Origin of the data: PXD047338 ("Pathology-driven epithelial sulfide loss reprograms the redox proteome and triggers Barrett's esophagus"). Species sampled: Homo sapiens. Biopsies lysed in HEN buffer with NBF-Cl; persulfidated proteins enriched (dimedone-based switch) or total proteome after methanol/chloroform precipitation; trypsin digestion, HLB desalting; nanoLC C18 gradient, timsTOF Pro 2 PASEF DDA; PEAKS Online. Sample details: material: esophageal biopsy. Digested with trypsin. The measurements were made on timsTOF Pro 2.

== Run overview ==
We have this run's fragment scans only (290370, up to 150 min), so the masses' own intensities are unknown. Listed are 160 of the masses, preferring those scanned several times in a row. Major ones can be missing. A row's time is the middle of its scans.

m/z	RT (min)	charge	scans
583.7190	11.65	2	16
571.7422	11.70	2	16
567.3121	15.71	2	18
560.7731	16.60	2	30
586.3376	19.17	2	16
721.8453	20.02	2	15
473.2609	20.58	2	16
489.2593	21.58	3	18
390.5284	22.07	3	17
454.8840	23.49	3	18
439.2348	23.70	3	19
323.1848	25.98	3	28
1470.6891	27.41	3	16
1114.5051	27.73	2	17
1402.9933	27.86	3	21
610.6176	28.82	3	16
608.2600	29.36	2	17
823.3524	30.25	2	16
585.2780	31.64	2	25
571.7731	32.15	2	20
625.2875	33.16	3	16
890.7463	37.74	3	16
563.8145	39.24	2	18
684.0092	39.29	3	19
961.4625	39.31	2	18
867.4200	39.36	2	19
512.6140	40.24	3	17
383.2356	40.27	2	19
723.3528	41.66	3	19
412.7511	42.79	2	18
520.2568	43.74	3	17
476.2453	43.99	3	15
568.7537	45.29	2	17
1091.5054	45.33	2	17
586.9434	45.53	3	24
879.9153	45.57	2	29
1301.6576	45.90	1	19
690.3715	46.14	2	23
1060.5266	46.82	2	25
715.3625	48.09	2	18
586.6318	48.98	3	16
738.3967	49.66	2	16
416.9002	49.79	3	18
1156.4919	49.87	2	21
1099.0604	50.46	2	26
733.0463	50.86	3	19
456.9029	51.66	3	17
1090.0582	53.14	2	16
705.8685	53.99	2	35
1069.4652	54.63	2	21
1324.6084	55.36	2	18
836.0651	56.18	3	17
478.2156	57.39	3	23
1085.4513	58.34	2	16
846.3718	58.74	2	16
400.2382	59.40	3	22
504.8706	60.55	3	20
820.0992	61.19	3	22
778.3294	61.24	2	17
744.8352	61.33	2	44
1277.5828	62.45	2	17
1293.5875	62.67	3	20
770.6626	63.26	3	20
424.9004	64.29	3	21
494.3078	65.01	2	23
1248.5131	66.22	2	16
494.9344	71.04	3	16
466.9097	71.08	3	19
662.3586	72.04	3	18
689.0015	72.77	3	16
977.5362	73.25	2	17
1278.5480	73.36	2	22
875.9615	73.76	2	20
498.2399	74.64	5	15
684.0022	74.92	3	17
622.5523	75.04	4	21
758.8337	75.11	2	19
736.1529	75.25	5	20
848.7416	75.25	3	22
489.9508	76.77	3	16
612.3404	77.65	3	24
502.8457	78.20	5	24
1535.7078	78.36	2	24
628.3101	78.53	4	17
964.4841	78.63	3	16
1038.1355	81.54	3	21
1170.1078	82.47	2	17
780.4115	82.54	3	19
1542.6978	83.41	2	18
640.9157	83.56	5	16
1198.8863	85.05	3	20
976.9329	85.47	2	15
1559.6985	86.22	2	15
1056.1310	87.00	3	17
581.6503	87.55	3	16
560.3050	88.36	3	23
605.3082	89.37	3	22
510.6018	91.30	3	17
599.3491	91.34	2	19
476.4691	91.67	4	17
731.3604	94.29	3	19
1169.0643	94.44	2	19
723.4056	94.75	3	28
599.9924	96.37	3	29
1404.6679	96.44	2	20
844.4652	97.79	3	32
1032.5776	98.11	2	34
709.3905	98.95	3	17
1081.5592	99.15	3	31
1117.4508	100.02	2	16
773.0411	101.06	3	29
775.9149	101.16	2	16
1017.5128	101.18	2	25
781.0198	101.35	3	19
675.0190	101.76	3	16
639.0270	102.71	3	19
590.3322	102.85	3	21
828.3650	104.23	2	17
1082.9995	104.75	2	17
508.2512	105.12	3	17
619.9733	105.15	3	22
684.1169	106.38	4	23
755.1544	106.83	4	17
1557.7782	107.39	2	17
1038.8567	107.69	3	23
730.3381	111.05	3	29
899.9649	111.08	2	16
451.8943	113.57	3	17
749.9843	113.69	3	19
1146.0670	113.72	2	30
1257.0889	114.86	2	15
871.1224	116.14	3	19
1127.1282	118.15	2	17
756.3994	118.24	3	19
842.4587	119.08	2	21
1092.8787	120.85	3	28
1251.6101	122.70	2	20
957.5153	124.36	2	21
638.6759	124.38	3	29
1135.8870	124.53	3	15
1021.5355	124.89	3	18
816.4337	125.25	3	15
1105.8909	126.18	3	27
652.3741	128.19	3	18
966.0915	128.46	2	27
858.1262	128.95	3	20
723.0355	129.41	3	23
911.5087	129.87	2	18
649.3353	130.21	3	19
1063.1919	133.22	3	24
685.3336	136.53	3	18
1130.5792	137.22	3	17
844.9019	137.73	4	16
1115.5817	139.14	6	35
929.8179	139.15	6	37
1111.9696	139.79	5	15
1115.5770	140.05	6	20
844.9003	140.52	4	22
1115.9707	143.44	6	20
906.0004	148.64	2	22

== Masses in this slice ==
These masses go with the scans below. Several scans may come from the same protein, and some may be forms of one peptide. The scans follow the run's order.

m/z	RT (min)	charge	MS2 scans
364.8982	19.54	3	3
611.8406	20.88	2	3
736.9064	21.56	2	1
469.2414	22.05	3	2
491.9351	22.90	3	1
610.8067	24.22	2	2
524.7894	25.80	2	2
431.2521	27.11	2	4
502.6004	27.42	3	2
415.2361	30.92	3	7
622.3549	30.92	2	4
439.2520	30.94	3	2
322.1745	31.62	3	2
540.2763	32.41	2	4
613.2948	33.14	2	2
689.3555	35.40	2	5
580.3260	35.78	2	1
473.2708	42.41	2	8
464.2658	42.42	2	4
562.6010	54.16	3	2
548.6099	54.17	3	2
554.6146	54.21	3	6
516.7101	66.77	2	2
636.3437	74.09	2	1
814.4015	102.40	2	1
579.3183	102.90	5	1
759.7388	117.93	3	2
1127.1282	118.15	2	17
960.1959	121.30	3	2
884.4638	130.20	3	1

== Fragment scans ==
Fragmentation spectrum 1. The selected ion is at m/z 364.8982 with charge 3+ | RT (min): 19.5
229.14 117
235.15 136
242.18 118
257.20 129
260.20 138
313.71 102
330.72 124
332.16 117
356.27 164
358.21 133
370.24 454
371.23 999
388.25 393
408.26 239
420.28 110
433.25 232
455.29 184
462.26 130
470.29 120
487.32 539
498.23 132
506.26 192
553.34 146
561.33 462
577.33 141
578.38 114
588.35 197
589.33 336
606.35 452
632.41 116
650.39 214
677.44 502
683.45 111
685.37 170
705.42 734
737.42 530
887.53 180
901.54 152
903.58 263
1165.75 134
ID: KKVSYVQLK - confident, 99%
Interpreted peaks:
371.23	y(3)-NH3
705.42	b(6)
487.32	y(4)
737.42	y(6)
370.24	y(3)-H2O
606.35	b(5)
388.25	y(3)
589.33	b(5)-NH3
650.39	y(5)
588.35	b(5)-H2O
356.27	b(3)
260.20	y(2)
257.20	b(2)
470.29	y(4)-NH3

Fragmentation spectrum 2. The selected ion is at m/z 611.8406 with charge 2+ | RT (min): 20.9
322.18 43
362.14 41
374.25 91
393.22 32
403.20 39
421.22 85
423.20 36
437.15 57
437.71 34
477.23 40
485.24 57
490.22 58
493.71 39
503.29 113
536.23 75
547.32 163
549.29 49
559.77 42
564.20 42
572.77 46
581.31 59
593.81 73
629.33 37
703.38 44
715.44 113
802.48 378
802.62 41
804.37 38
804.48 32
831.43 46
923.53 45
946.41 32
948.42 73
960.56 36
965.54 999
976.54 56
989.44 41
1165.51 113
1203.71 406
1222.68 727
ID: EKYSLVEAKR - confident, 99%
Interpreted peaks:
965.54	y(8)
1222.68	parent
802.48	y(7)
547.32	y(9)²⁺
715.44	y(6)
503.29	y(4)
374.25	y(3)
490.22	b(4)-H2O
831.43	b(7)-H2O
703.38	b(6)-NH3
403.20	b(3)-H2O
393.22	a(3)

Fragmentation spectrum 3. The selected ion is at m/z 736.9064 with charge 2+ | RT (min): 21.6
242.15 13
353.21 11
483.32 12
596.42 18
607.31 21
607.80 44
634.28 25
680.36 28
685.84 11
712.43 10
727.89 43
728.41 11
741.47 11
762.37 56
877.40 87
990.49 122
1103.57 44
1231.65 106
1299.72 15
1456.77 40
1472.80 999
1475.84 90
ID: LKQLIDKETNDR - confident, 99%
Interpreted peaks:
1472.80	parent
990.49	y(8)
877.40	y(7)
762.37	y(6)
1103.57	y(9)
607.80	y(10)-NH3²⁺
727.89	parent-H2O²⁺
680.36	y(11)²⁺
634.28	y(5)
607.31	y(10)-H2O²⁺
596.42	b(5)
483.32	b(4)
353.21	b(3)-NH3

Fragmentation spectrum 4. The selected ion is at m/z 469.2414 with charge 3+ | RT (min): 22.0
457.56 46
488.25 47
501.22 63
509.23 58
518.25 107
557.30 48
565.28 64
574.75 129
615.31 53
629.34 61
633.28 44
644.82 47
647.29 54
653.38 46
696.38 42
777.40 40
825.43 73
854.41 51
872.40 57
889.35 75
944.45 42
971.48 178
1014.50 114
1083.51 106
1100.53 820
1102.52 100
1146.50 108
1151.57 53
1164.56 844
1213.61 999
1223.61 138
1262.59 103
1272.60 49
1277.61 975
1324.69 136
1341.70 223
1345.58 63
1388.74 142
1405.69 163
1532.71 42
ID: KLEEELEGM(ox)RR - fairly confident, 90%
Interpreted peaks:
1213.61	b(10)-H2O
1277.61	y(10)
1146.50	y(9)-H2O
518.25	y(8)²⁺
501.22	int. LEEE
509.23	y(8)-H2O²⁺
647.29	y(5)-NH3
854.41	b(7)-NH3
777.40	y(6)

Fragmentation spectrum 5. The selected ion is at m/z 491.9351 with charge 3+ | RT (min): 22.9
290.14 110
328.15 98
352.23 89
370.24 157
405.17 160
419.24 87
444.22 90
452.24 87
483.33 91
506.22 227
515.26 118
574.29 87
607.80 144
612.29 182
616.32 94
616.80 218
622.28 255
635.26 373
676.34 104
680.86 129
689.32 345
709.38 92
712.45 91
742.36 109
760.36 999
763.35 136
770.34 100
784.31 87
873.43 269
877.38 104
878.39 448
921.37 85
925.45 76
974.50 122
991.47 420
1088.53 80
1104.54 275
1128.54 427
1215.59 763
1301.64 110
Relative to scan 3, the neutral mass is about 0.99 Da heavier. Shared peaks include scan 3's b(4). Moved by the same mass: scan 3's y(5) to 635.26, y(6) to 763.35, y(7) to 878.39, y(8) to 991.47, y(9) to 1104.54.
ID: LKQLIDKETN(deam)DR - confident, 98%
Interpreted peaks:
1215.59	y(10)-NH3
878.39	y(7)
991.47	y(8)
635.26	y(5)
1104.54	y(9)
506.22	y(4)
616.80	y(10)²⁺
405.17	y(3)
370.24	b(3)
607.80	y(10)-H2O²⁺
763.35	y(6)
680.86	y(11)²⁺
290.14	y(2)
483.33	b(4)

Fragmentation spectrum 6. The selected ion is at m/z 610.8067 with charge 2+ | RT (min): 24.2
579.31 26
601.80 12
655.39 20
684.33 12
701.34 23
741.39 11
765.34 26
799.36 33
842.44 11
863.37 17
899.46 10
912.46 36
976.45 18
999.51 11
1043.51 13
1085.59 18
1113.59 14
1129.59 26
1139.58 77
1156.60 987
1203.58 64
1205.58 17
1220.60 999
ID: NLIDRETGM(ox)R - fairly confident, 90%
Interpreted peaks:
1220.60	parent
976.45	y(8)-NH3
863.37	y(7)-NH3
601.80	parent-H2O²⁺
842.44	b(7)
741.39	b(6)
899.46	b(8)

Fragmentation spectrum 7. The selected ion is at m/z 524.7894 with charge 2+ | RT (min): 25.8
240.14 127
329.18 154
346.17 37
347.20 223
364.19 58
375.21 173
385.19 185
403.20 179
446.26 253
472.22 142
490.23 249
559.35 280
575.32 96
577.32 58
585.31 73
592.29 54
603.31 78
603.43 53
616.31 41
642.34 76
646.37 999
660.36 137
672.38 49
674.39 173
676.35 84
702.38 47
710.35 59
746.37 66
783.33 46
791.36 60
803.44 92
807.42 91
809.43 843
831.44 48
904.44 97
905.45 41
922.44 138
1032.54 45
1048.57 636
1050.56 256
ID: (pyro)-EKYSLVEAK - leaning, 75%
Interpreted peaks:
646.37	y(6)
809.43	y(7)
1048.57	parent
559.35	y(5)
446.26	y(4)
490.23	b(4)
385.19	b(3)-H2O
403.20	b(3)
674.39	a(6)
375.21	a(3)
329.18	y(3)-H2O
472.22	b(4)-H2O
240.14	b(2)
603.31	b(5)
585.31	b(5)-H2O
364.19	int. YSL
831.44	b(7)
702.38	b(6)
346.17	int. YSL-H2O

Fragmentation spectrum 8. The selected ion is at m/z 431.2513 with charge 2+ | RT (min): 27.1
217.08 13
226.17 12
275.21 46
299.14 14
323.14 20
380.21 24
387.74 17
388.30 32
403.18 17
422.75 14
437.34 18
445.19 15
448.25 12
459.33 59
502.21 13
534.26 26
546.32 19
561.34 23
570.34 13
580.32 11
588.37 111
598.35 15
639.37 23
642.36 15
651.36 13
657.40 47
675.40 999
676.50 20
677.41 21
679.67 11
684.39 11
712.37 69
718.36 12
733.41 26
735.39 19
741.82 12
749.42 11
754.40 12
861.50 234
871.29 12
ID: SVSEAIKK - confident, 99%
Interpreted peaks:
675.40	y(6)
588.37	y(5)
459.33	y(4)
657.40	y(6)-H2O
275.21	y(2)
388.30	y(3)
403.18	b(4)
387.74	y(7)²⁺

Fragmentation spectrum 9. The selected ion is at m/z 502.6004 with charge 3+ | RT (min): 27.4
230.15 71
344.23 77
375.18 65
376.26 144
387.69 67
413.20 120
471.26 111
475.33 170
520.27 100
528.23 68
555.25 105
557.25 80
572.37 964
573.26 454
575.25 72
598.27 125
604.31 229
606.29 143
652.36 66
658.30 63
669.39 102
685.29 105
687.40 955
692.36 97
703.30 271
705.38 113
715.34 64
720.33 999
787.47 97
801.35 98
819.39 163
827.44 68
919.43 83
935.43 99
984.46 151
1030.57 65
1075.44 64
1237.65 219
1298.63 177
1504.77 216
ID: DSQKNFVDPVTKK - confident, 99%
Interpreted peaks:
720.33	b(6)
572.37	y(5)
687.40	y(6)
573.26	b(5)
703.30	b(6)-NH3
819.39	b(7)
376.26	y(3)
413.20	int. DPVT
555.25	b(5)-H2O
669.39	y(6)-H2O
230.15	int. TK

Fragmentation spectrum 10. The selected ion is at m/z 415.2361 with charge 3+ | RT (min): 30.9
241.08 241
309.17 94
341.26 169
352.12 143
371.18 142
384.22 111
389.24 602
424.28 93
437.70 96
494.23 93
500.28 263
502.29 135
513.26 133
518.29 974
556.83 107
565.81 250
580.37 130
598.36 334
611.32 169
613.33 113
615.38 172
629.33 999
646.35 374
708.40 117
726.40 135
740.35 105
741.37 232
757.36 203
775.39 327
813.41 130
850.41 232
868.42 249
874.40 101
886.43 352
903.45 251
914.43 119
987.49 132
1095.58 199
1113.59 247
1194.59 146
ID: LKVQEQELTR - confident, 99%
Interpreted peaks:
629.33	y(5)-NH3
518.29	y(4)
389.24	y(3)
646.35	y(5)
886.43	y(7)-NH3
598.36	b(5)
775.39	y(6)
500.28	y(4)-H2O
903.45	y(7)
565.81	y(9)²⁺
1113.59	y(9)-NH3
341.26	b(3)
726.40	b(6)
708.40	b(6)-H2O

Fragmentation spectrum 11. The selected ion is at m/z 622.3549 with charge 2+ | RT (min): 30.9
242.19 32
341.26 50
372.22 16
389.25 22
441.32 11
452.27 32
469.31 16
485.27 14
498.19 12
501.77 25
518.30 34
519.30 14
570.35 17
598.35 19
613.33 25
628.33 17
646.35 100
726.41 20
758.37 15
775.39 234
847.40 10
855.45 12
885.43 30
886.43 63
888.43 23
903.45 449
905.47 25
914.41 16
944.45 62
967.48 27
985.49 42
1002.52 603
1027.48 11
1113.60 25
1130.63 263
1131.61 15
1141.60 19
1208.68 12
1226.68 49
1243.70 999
The same neutral mass as scan 10, in a different charge state and at about the same time. The peaks in common include that scan's b(3), b(5), b(6), y(3), y(4), y(5), y(6) and y(7).
ID: LKVQEQELTR - confident, 99%
Interpreted peaks:
1243.70	parent
1002.52	y(8)
903.45	y(7)
1130.63	y(9)
775.39	y(6)
646.35	y(5)
886.43	y(7)-NH3
341.26	b(3)
985.49	y(8)-NH3
518.30	y(4)
242.19	b(2)
885.43	y(7)-H2O
1113.60	y(9)-NH3
501.77	y(8)²⁺
389.25	y(3)
726.41	b(6)
598.35	b(5)
628.33	y(5)-H2O
469.31	b(4)
372.22	y(3)-NH3
758.37	y(6)-NH3
855.45	b(7)
441.32	a(4)

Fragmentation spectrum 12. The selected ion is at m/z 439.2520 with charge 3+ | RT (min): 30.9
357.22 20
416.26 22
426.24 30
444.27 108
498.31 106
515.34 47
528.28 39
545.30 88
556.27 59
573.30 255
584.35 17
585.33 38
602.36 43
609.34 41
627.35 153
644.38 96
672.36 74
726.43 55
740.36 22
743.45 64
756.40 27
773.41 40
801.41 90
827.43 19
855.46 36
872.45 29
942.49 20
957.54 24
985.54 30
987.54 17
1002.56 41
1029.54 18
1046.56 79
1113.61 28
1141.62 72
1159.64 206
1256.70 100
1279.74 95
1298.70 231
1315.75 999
ID: RLSSEVEALRR - confident, 99%
Interpreted peaks:
573.30	b(5)
1159.64	y(10)
627.35	y(5)-NH3
498.31	y(4)-NH3
644.38	y(5)
801.41	b(7)
545.30	a(5)
1046.56	y(9)
672.36	b(6)
1141.62	b(10)
743.45	y(6)
556.27	b(5)-NH3
726.43	y(6)-NH3
515.34	y(4)
773.41	a(7)
855.46	y(7)-NH3
985.54	b(9)
426.24	b(4)-H2O
872.45	b(8)
957.54	a(9)
942.49	y(8)-NH3
357.22	b(3)
1029.54	y(9)-NH3

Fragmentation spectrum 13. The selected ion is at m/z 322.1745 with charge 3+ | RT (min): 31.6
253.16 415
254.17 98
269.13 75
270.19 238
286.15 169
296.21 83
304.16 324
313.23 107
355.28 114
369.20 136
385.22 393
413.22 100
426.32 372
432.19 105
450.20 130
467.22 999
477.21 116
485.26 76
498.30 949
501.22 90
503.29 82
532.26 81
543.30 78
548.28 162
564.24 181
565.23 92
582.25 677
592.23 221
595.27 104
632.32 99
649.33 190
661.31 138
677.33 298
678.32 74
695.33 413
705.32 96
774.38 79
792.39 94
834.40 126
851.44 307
ID: LRIDYER - confident, 99%
Interpreted peaks:
467.22	y(3)
498.30	b(4)
582.25	y(4)
253.16	b(2)-NH3
695.33	y(5)
385.22	int. RID
304.16	y(2)
851.44	y(6)
677.33	y(5)-H2O
270.19	b(2)
564.24	y(4)-H2O
286.15	y(2)-H2O
548.28	int. RIDY
450.20	y(3)-NH3
834.40	y(6)-NH3
355.28	a(3)
678.32	y(5)-NH3

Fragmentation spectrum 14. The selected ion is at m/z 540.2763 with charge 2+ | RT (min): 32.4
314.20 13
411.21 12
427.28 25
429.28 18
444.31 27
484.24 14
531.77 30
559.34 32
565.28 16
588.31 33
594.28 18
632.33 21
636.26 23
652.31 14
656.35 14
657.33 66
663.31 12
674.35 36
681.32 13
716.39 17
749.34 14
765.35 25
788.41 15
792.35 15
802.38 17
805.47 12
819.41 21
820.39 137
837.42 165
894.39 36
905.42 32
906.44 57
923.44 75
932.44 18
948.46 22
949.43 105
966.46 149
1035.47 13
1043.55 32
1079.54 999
ID: LEYDDLRR - confident, 99%
Interpreted peaks:
1079.54	parent
837.42	y(6)
966.46	y(7)
820.39	y(6)-NH3
949.43	y(7)-NH3
657.33	y(5)-NH3
674.35	y(5)
559.34	y(4)
905.42	b(7)
531.77	parent-NH3²⁺
444.31	y(3)
427.28	y(3)-NH3
948.46	y(7)-H2O
819.41	y(6)-H2O
656.35	y(5)-H2O
749.34	b(6)
314.20	y(2)-NH3

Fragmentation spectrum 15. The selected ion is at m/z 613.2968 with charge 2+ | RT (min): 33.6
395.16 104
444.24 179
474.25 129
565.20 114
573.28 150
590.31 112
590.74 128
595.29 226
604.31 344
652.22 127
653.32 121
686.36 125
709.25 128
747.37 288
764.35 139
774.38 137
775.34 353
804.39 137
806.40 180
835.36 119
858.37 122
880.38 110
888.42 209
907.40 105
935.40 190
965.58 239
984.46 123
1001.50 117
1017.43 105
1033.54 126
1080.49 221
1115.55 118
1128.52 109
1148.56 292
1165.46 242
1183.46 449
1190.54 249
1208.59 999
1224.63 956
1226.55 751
ID: QLLQEQESVK + an aluminium ion in place of three protons (+23.958 Da) (site open) - doubtful, 30%
Interpreted peaks:
604.31	parent-H2O²⁺
1080.49	y(9)-NH3
573.28	y(5)-NH3
764.35	b(6)
984.46	y(8)
590.31	y(5)

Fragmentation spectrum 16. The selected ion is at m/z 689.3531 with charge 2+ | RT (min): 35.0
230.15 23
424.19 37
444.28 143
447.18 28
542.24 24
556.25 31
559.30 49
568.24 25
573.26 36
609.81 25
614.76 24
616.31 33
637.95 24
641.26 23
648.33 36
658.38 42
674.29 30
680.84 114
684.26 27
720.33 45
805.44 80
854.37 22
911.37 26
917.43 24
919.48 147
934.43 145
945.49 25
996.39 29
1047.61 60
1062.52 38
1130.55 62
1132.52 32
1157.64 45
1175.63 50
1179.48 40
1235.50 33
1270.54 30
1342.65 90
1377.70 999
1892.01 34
Compared with scan 9, the neutral mass is about 128.09 Da lighter. Shared peaks include scan 9's b(5) and b(6). Moved by the same mass: that scan's y(5) to 444.28 (y(4) here), y(6) to 559.30 (y(5) here).
ID: DSQKNFVDPVTK - confident, 99%
Interpreted peaks:
1377.70	parent
919.48	y(8)
934.43	b(8)
444.28	y(4)
680.84	parent-NH3²⁺
805.44	y(7)
1130.55	b(10)
1175.63	y(10)
559.30	y(5)
1157.64	y(10)-H2O
720.33	b(6)
658.38	y(6)
573.26	b(5)
616.31	b(11)²⁺
230.15	y(2)-H2O

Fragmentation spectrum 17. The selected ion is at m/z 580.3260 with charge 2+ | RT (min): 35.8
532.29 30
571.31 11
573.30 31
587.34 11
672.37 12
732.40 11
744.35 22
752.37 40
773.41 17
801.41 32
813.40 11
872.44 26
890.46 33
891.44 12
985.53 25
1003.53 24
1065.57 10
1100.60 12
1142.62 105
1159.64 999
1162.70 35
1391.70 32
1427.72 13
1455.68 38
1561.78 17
Relative to scan 12, the neutral mass is about 156.10 Da lighter. Recurring here: scan 12's b(5), b(6), b(7), b(8) and b(9). Shifted by that mass: scan 12's y(6) to 587.34 (y(5) here), y(9) to 890.46 (y(8) here), y(10) to 1003.53 (y(9) here).
ID: RLSSEVEALR - fairly confident, 90%
Interpreted peaks:
1159.64	parent
890.46	y(8)
801.41	b(7)
573.30	b(5)
872.44	b(8)
985.53	b(9)
1003.53	y(9)
773.41	a(7)
672.37	b(6)
571.31	parent-H2O²⁺
587.34	y(5)

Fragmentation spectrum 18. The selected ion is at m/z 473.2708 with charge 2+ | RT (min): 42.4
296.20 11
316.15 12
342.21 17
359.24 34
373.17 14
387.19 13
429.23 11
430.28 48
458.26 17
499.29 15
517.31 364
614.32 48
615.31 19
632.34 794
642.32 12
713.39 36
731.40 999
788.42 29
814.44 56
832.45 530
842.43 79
ID: LTVDSAIAR - confident, 99%
Interpreted peaks:
731.40	y(7)
632.34	y(6)
832.45	y(8)
517.31	y(5)
814.44	y(8)-H2O
430.28	y(4)
614.32	y(6)-H2O
713.39	y(7)-H2O
359.24	y(3)
615.31	y(6)-NH3
342.21	y(3)-NH3
499.29	y(5)-H2O
373.17	int. VDSA
387.19	int. DSAI
316.15	int. TVD
296.20	b(3)-H2O
429.23	b(4)

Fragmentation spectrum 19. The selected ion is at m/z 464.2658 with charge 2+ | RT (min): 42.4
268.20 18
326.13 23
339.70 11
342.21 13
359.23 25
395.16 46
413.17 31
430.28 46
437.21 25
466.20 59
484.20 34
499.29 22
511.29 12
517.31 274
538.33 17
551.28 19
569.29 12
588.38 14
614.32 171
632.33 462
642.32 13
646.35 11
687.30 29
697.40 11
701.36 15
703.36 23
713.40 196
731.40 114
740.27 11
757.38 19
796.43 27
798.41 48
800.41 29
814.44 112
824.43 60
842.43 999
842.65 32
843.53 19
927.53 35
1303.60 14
Compared with scan 18, this peptide measures about 18.01 Da lighter. Recurring here: that scan's y(3), y(4), y(5), y(6) and y(7). Shifted by that mass: scan 18's y(8) to 814.44.
ID: LT(-h2o)VDSAIAR - leaning, 80%; alternatively LTVD(-h2o)SAIAR - doubtful, 5%
Positional isomers that this scan does not fully resolve.
Interpreted peaks for the first candidate:
632.33	y(6)
517.31	y(5)
713.40	y(7)-H2O
614.32	y(6)-H2O
731.40	y(7)
814.44	y(8)
430.28	y(4)
927.53	parent
796.43	y(8)-H2O
359.23	y(3)
499.29	y(5)-H2O
551.28	b(6)-H2O
268.20	a(3)
342.21	y(3)-NH3
569.29	b(6)

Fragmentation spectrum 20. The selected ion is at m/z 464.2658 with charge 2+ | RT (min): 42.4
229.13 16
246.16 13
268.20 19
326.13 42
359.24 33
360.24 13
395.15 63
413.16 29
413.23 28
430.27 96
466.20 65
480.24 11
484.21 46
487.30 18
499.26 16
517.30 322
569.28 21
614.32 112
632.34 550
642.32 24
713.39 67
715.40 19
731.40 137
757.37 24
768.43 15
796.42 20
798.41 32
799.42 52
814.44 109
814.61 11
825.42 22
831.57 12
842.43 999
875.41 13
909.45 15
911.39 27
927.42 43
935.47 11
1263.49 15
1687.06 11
Compared with scan 18, this peptide measures about 18.01 Da lighter. Shared peaks include that scan's y(3), y(4), y(5), y(6) and y(7). Shifted by that mass: scan 18's y(8) to 814.44.
ID: LT(-h2o)VDSAIAR - fairly confident, 90%
Interpreted peaks:
632.34	y(6)
517.30	y(5)
731.40	y(7)
614.32	y(6)-H2O
814.44	y(8)
430.27	y(4)
713.39	y(7)-H2O
359.24	y(3)
569.28	b(6)
796.42	y(8)-H2O
268.20	a(3)
229.13	y(2)-NH3
246.16	y(2)
480.24	b(5)-H2O

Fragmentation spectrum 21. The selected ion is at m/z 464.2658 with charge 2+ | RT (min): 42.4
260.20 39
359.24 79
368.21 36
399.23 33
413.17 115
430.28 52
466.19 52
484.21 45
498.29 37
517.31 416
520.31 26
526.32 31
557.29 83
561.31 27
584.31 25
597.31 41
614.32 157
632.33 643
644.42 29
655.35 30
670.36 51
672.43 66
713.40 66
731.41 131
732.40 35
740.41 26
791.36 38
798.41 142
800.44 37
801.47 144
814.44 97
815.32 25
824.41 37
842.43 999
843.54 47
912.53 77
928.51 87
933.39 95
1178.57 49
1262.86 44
ID: none found

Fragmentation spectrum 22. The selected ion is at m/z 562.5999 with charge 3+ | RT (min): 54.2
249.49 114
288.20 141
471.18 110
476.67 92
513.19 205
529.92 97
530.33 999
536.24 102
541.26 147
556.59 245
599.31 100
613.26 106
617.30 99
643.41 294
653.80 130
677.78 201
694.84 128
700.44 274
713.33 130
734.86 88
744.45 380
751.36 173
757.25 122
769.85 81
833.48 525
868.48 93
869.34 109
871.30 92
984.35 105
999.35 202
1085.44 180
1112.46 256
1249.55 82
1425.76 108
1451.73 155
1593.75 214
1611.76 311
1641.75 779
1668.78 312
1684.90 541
ID: SEADSDKNATILELR with an aluminium ion in place of three protons (+23.958 Da) (unlocalised) - tentative, 40%
Interpreted peaks:
530.33	y(4)
744.45	y(6)
643.41	y(5)
556.59	parent-H2O³⁺
513.19	b(10)-H2O²⁺
288.20	y(2)
757.25	b(7)
871.30	b(8)

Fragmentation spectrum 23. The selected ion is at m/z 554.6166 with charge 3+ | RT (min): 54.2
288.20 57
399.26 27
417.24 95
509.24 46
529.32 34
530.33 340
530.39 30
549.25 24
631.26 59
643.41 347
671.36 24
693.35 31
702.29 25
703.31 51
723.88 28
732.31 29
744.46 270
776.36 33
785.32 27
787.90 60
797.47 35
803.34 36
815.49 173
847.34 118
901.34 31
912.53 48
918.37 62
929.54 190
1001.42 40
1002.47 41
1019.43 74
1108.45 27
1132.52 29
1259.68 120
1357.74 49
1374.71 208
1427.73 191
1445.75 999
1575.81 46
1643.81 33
ID: SEADSDKNATILELR - confident, 99%
Interpreted peaks:
1445.75	y(13)
643.41	y(5)
530.33	y(4)
744.46	y(6)
1374.71	y(12)
1427.73	y(13)-H2O
929.54	y(8)
815.49	y(7)
1259.68	y(11)
847.34	b(8)
417.24	y(3)
1019.43	b(10)
918.37	b(9)
787.90	y(14)²⁺
288.20	y(2)
1001.42	b(10)-H2O
529.32	y(9)²⁺
901.34	b(9)-NH3
1132.52	b(11)
399.26	int. ATIL

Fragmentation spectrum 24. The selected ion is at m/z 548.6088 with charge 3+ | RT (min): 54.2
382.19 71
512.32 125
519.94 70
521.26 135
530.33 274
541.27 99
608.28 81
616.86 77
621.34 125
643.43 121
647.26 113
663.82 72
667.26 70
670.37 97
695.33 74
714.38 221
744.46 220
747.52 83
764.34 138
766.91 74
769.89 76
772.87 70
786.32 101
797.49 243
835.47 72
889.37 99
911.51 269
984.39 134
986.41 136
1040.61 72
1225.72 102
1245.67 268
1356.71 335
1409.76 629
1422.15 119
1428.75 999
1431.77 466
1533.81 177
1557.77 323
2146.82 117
ID: SEADSD(-h2o)KNATILELR - doubtful, 25%; alternatively SEADS(-h2o)DKNATILELR - doubtful, 25%; alternatively SEADSDKNAT(-h2o)ILELR - doubtful, 10%
Positional isomers that this scan does not fully resolve.
Interpreted peaks for the first candidate:
1356.71	y(12)
530.33	y(4)
797.49	y(7)-H2O
714.38	y(13)²⁺
744.46	y(6)
984.39	b(10)-NH3
512.32	y(4)-H2O
621.34	y(11)²⁺
769.89	y(14)-H2O²⁺
1040.61	y(9)-NH3

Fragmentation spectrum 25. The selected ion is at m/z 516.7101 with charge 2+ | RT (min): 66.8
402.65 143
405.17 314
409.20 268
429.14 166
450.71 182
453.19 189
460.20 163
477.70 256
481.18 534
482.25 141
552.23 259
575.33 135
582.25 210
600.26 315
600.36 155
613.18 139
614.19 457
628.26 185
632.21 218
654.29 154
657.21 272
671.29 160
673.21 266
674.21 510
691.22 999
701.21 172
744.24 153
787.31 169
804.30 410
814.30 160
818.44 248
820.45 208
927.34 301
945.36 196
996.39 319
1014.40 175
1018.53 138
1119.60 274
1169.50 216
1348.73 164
ID: DLIDFDDR and an aluminium ion in place of three protons (+23.958 Da), position not fixed by the fragments - fairly confident, 90%
Interpreted peaks:
691.22	y(5)
481.18	b(4)
674.21	y(5)-NH3
804.30	y(6)
600.26	a(5)
405.17	y(3)
673.21	y(5)-H2O
552.23	y(4)
628.26	b(5)
402.65	y(6)²⁺

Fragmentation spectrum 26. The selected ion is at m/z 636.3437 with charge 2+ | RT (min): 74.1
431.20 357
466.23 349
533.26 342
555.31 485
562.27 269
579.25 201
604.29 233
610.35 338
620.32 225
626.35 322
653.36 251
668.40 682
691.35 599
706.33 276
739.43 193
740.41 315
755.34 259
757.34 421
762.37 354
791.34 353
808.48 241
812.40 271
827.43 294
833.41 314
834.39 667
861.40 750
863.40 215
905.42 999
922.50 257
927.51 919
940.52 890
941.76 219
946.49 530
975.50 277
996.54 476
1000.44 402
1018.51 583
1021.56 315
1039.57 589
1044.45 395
ID: LLEAQIASGGVVD - fairly confident, 90%
Interpreted peaks:
668.40	b(6)
1039.57	b(11)
555.31	b(5)
533.26	y(6)
1021.56	b(11)-H2O
922.50	b(10)-H2O
604.29	y(7)
739.43	b(7)

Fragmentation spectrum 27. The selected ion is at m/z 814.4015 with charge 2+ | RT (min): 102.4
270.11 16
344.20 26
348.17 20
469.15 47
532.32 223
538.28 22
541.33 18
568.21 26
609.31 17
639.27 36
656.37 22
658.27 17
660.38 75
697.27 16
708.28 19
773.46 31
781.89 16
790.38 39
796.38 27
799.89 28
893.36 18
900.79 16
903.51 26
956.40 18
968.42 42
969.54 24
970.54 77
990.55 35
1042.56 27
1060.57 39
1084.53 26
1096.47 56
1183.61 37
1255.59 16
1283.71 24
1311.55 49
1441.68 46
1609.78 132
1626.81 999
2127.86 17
ID: SVEEVASEIQPFLR, carrying an aluminium ion in place of three protons (+23.958 Da) at an undetermined site - tentative, 40%
Interpreted peaks:
532.32	y(4)
660.38	y(5)
1096.47	b(10)
469.15	b(4)
1441.68	y(12)
968.42	b(9)
1060.57	y(9)
773.46	y(6)
1042.56	y(9)-H2O
708.28	b(7)-H2O

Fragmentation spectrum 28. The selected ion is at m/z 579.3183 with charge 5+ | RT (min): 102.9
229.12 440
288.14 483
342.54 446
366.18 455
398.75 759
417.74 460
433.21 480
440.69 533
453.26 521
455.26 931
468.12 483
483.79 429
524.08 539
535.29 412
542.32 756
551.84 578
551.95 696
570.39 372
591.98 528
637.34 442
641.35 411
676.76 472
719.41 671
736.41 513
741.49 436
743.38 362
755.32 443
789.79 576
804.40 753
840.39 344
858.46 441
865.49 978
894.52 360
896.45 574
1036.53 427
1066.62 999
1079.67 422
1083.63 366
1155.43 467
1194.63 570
ID: no peptide assigned

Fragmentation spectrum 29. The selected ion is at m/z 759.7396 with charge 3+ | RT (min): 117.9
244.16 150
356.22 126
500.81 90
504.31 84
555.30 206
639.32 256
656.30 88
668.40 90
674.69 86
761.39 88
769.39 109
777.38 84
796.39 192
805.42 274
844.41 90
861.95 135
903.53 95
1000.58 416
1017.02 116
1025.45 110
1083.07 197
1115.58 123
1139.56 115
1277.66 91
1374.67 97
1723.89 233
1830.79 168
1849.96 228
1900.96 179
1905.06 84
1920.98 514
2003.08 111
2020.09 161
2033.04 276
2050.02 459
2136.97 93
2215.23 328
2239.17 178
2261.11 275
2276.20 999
ID: LLEAQIASGGVVDPVNSVFLPK with an aluminium ion in place of three protons (+23.958 Da); the site is not settled - tentative, 40%
Interpreted peaks:
1920.98	b(19)
1000.58	y(9)
2033.04	y(20)-H2O
805.42	y(16)²⁺
555.30	b(5)
244.16	y(2)
861.95	y(17)²⁺
356.22	b(3)
1017.02	y(20)-H2O²⁺
1139.56	y(10)
1374.67	b(14)
903.53	y(8)
668.40	b(6)
761.39	y(15)-NH3²⁺
504.31	y(4)

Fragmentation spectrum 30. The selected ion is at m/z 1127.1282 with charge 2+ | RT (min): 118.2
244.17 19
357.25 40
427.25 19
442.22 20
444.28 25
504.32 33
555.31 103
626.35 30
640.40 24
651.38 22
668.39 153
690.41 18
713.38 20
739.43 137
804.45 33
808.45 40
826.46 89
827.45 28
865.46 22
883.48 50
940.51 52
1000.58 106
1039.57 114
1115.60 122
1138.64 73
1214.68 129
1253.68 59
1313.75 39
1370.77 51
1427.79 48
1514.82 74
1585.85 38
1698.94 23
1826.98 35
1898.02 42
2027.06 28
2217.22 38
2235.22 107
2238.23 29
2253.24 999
Relative to scan 26, the neutral mass is about 981.57 Da heavier. Recurring here: scan 26's b(5), b(6), b(7) and b(11). Moved by the same mass: scan 26's y(6) to 1514.82 (y(15) here), y(7) to 1585.85 (y(16) here).
ID: LLEAQIASGGVVDPVNSVFLPK - confident, 99%
Interpreted peaks:
2253.24	parent
668.39	b(6)
739.43	b(7)
1214.68	y(11)
1115.60	y(10)
1039.57	b(11)
1000.58	y(9)
555.31	b(5)
826.46	b(8)
1514.82	y(15)
1138.64	b(12)
1253.68	b(13)
940.51	b(10)
1370.77	y(13)
883.48	b(9)
1427.79	y(14)
1898.02	y(19)
808.45	b(8)-H2O
357.25	y(3)
1313.75	y(12)
1585.85	y(16)
1826.98	y(18)
504.32	y(4)
804.45	y(7)
2027.06	y(20)
640.40	a(6)
1698.94	y(17)
865.46	b(9)-H2O
651.38	b(6)-NH3
427.25	b(4)
244.17	y(2)
690.41	y(6)

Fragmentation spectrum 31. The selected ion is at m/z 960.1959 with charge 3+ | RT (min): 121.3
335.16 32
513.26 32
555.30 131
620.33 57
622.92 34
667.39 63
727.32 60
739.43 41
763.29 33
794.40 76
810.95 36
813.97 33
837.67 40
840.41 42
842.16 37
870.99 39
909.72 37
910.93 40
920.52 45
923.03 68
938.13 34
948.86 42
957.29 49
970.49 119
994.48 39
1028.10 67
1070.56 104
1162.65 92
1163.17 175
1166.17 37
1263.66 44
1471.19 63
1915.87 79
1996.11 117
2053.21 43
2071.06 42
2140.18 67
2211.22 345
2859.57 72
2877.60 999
Relative to scan 30, this peptide measures about 625.32 Da heavier. Recurring here: that scan's b(5) and b(7). Moved by the same mass: that scan's y(13) to 1996.11 (y(19) here), y(15) to 2140.18 (y(21) here), y(16) to 2211.22 (y(22) here).
ID: LLEAQIASGGVVDPVNSVFLPKDVALAR - tentative, 60%
Interpreted peaks:
2211.22	y(22)
555.30	b(5)
1996.11	y(19)
1162.65	y(23)²⁺
2140.18	y(21)
920.52	y(17)²⁺
739.43	b(7)
870.99	y(16)²⁺

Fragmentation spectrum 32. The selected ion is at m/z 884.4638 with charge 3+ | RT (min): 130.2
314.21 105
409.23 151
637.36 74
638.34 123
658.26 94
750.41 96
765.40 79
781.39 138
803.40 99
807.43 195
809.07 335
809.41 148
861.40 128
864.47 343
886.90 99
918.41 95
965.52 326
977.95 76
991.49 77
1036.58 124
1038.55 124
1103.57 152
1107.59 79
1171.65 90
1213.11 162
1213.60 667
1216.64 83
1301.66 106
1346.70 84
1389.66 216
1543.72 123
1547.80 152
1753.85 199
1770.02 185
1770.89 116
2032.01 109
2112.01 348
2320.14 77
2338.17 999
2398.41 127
ID: LISP(ox)ESTVM(ox)LLEAQAATGGIIDPHR - doubtful, 35%
Interpreted peaks:
2338.17	y(22)
864.47	y(8)
965.52	y(9)
1213.11	y(23)²⁺
1103.57	b(10)
409.23	y(3)
1770.89	b(17)-NH3
314.21	b(3)
750.41	y(6)
1216.64	b(11)
1107.59	y(11)
2320.14	y(22)-H2O

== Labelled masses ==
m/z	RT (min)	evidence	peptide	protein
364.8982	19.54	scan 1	KKVSYVQLK	DSP
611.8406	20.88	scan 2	EKYSLVEAKR	DSP
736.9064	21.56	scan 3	LKQLIDKETNDR	DSP
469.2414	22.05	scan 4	KLEEELEGM(ox)RR	DSP
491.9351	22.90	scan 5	LKQLIDKETN(deam)DR	DSP
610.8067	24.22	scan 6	NLIDRETGM(ox)R	DSP
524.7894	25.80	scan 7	(pyro)-EKYSLVEAK (uncertain)	DSP, if the peptide is right
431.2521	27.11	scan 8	SVSEAIKK	DSP
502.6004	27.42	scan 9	DSQKNFVDPVTKK	DSP
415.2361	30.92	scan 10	LKVQEQELTR	DSP
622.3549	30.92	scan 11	LKVQEQELTR	DSP
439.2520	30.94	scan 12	RLSSEVEALRR	DSP
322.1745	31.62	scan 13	LRIDYER	DSP
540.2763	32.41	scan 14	LEYDDLRR	DSP
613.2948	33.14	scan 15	QLLQEQESVK and an aluminium ion in place of three protons (+23.958 Da), position not fixed by the fragments (only a guess)	DSP, if the peptide is right
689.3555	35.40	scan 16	DSQKNFVDPVTK	DSP
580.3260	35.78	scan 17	RLSSEVEALR	DSP
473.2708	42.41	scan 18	LTVDSAIAR	DSP
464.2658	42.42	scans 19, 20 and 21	LT(-h2o)VDSAIAR	DSP
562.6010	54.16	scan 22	SEADSDKNATILELR + an aluminium ion in place of three protons (+23.958 Da) (site open) (only a guess)	DSP, if the peptide is right
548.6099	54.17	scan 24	SEADSD(-h2o)KNATILELR (only a guess)	DSP, if the peptide is right
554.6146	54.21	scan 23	SEADSDKNATILELR	DSP
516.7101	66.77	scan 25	DLIDFDDR with an aluminium ion in place of three protons (+23.958 Da); the site is not settled	DSP
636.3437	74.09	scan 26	LLEAQIASGGVVD	DSP
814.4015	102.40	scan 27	SVEEVASEIQPFLR + an aluminium ion in place of three protons (+23.958 Da) (site open) (only a guess)	DSP, if the peptide is right
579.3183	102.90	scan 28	unknown	-
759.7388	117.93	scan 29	LLEAQIASGGVVDPVNSVFLPK with an aluminium ion in place of three protons (+23.958 Da) (unlocalised) (only a guess)	DSP, if the peptide is right
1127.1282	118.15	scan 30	LLEAQIASGGVVDPVNSVFLPK	DSP
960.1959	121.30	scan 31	LLEAQIASGGVVDPVNSVFLPKDVALAR (uncertain)	DSP, if the peptide is right
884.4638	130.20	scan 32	LISP(ox)ESTVM(ox)LLEAQAATGGIIDPHR (only a guess)	DSP, if the peptide is right

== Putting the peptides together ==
- Scans 1, 2, 3, 4, 5, 6, 8, 9, 10, 11, 12, 13, 14, 16, 17, 18, 19, 20, 23, 25, 26 and 30: 18 peptides of Desmoplakin (DSP, P15924). These scans cover residues 1486-1497, 1528-1544, 1593-1603, 1656-1666, 1729-1736, 1739-1753, 2027-2036, 2067-2083, 2106-2145 and 2167-2187 of its 2871 residues. Scans 7, 15, 22, 24, 27, 29, 31 and 32 may belong here too.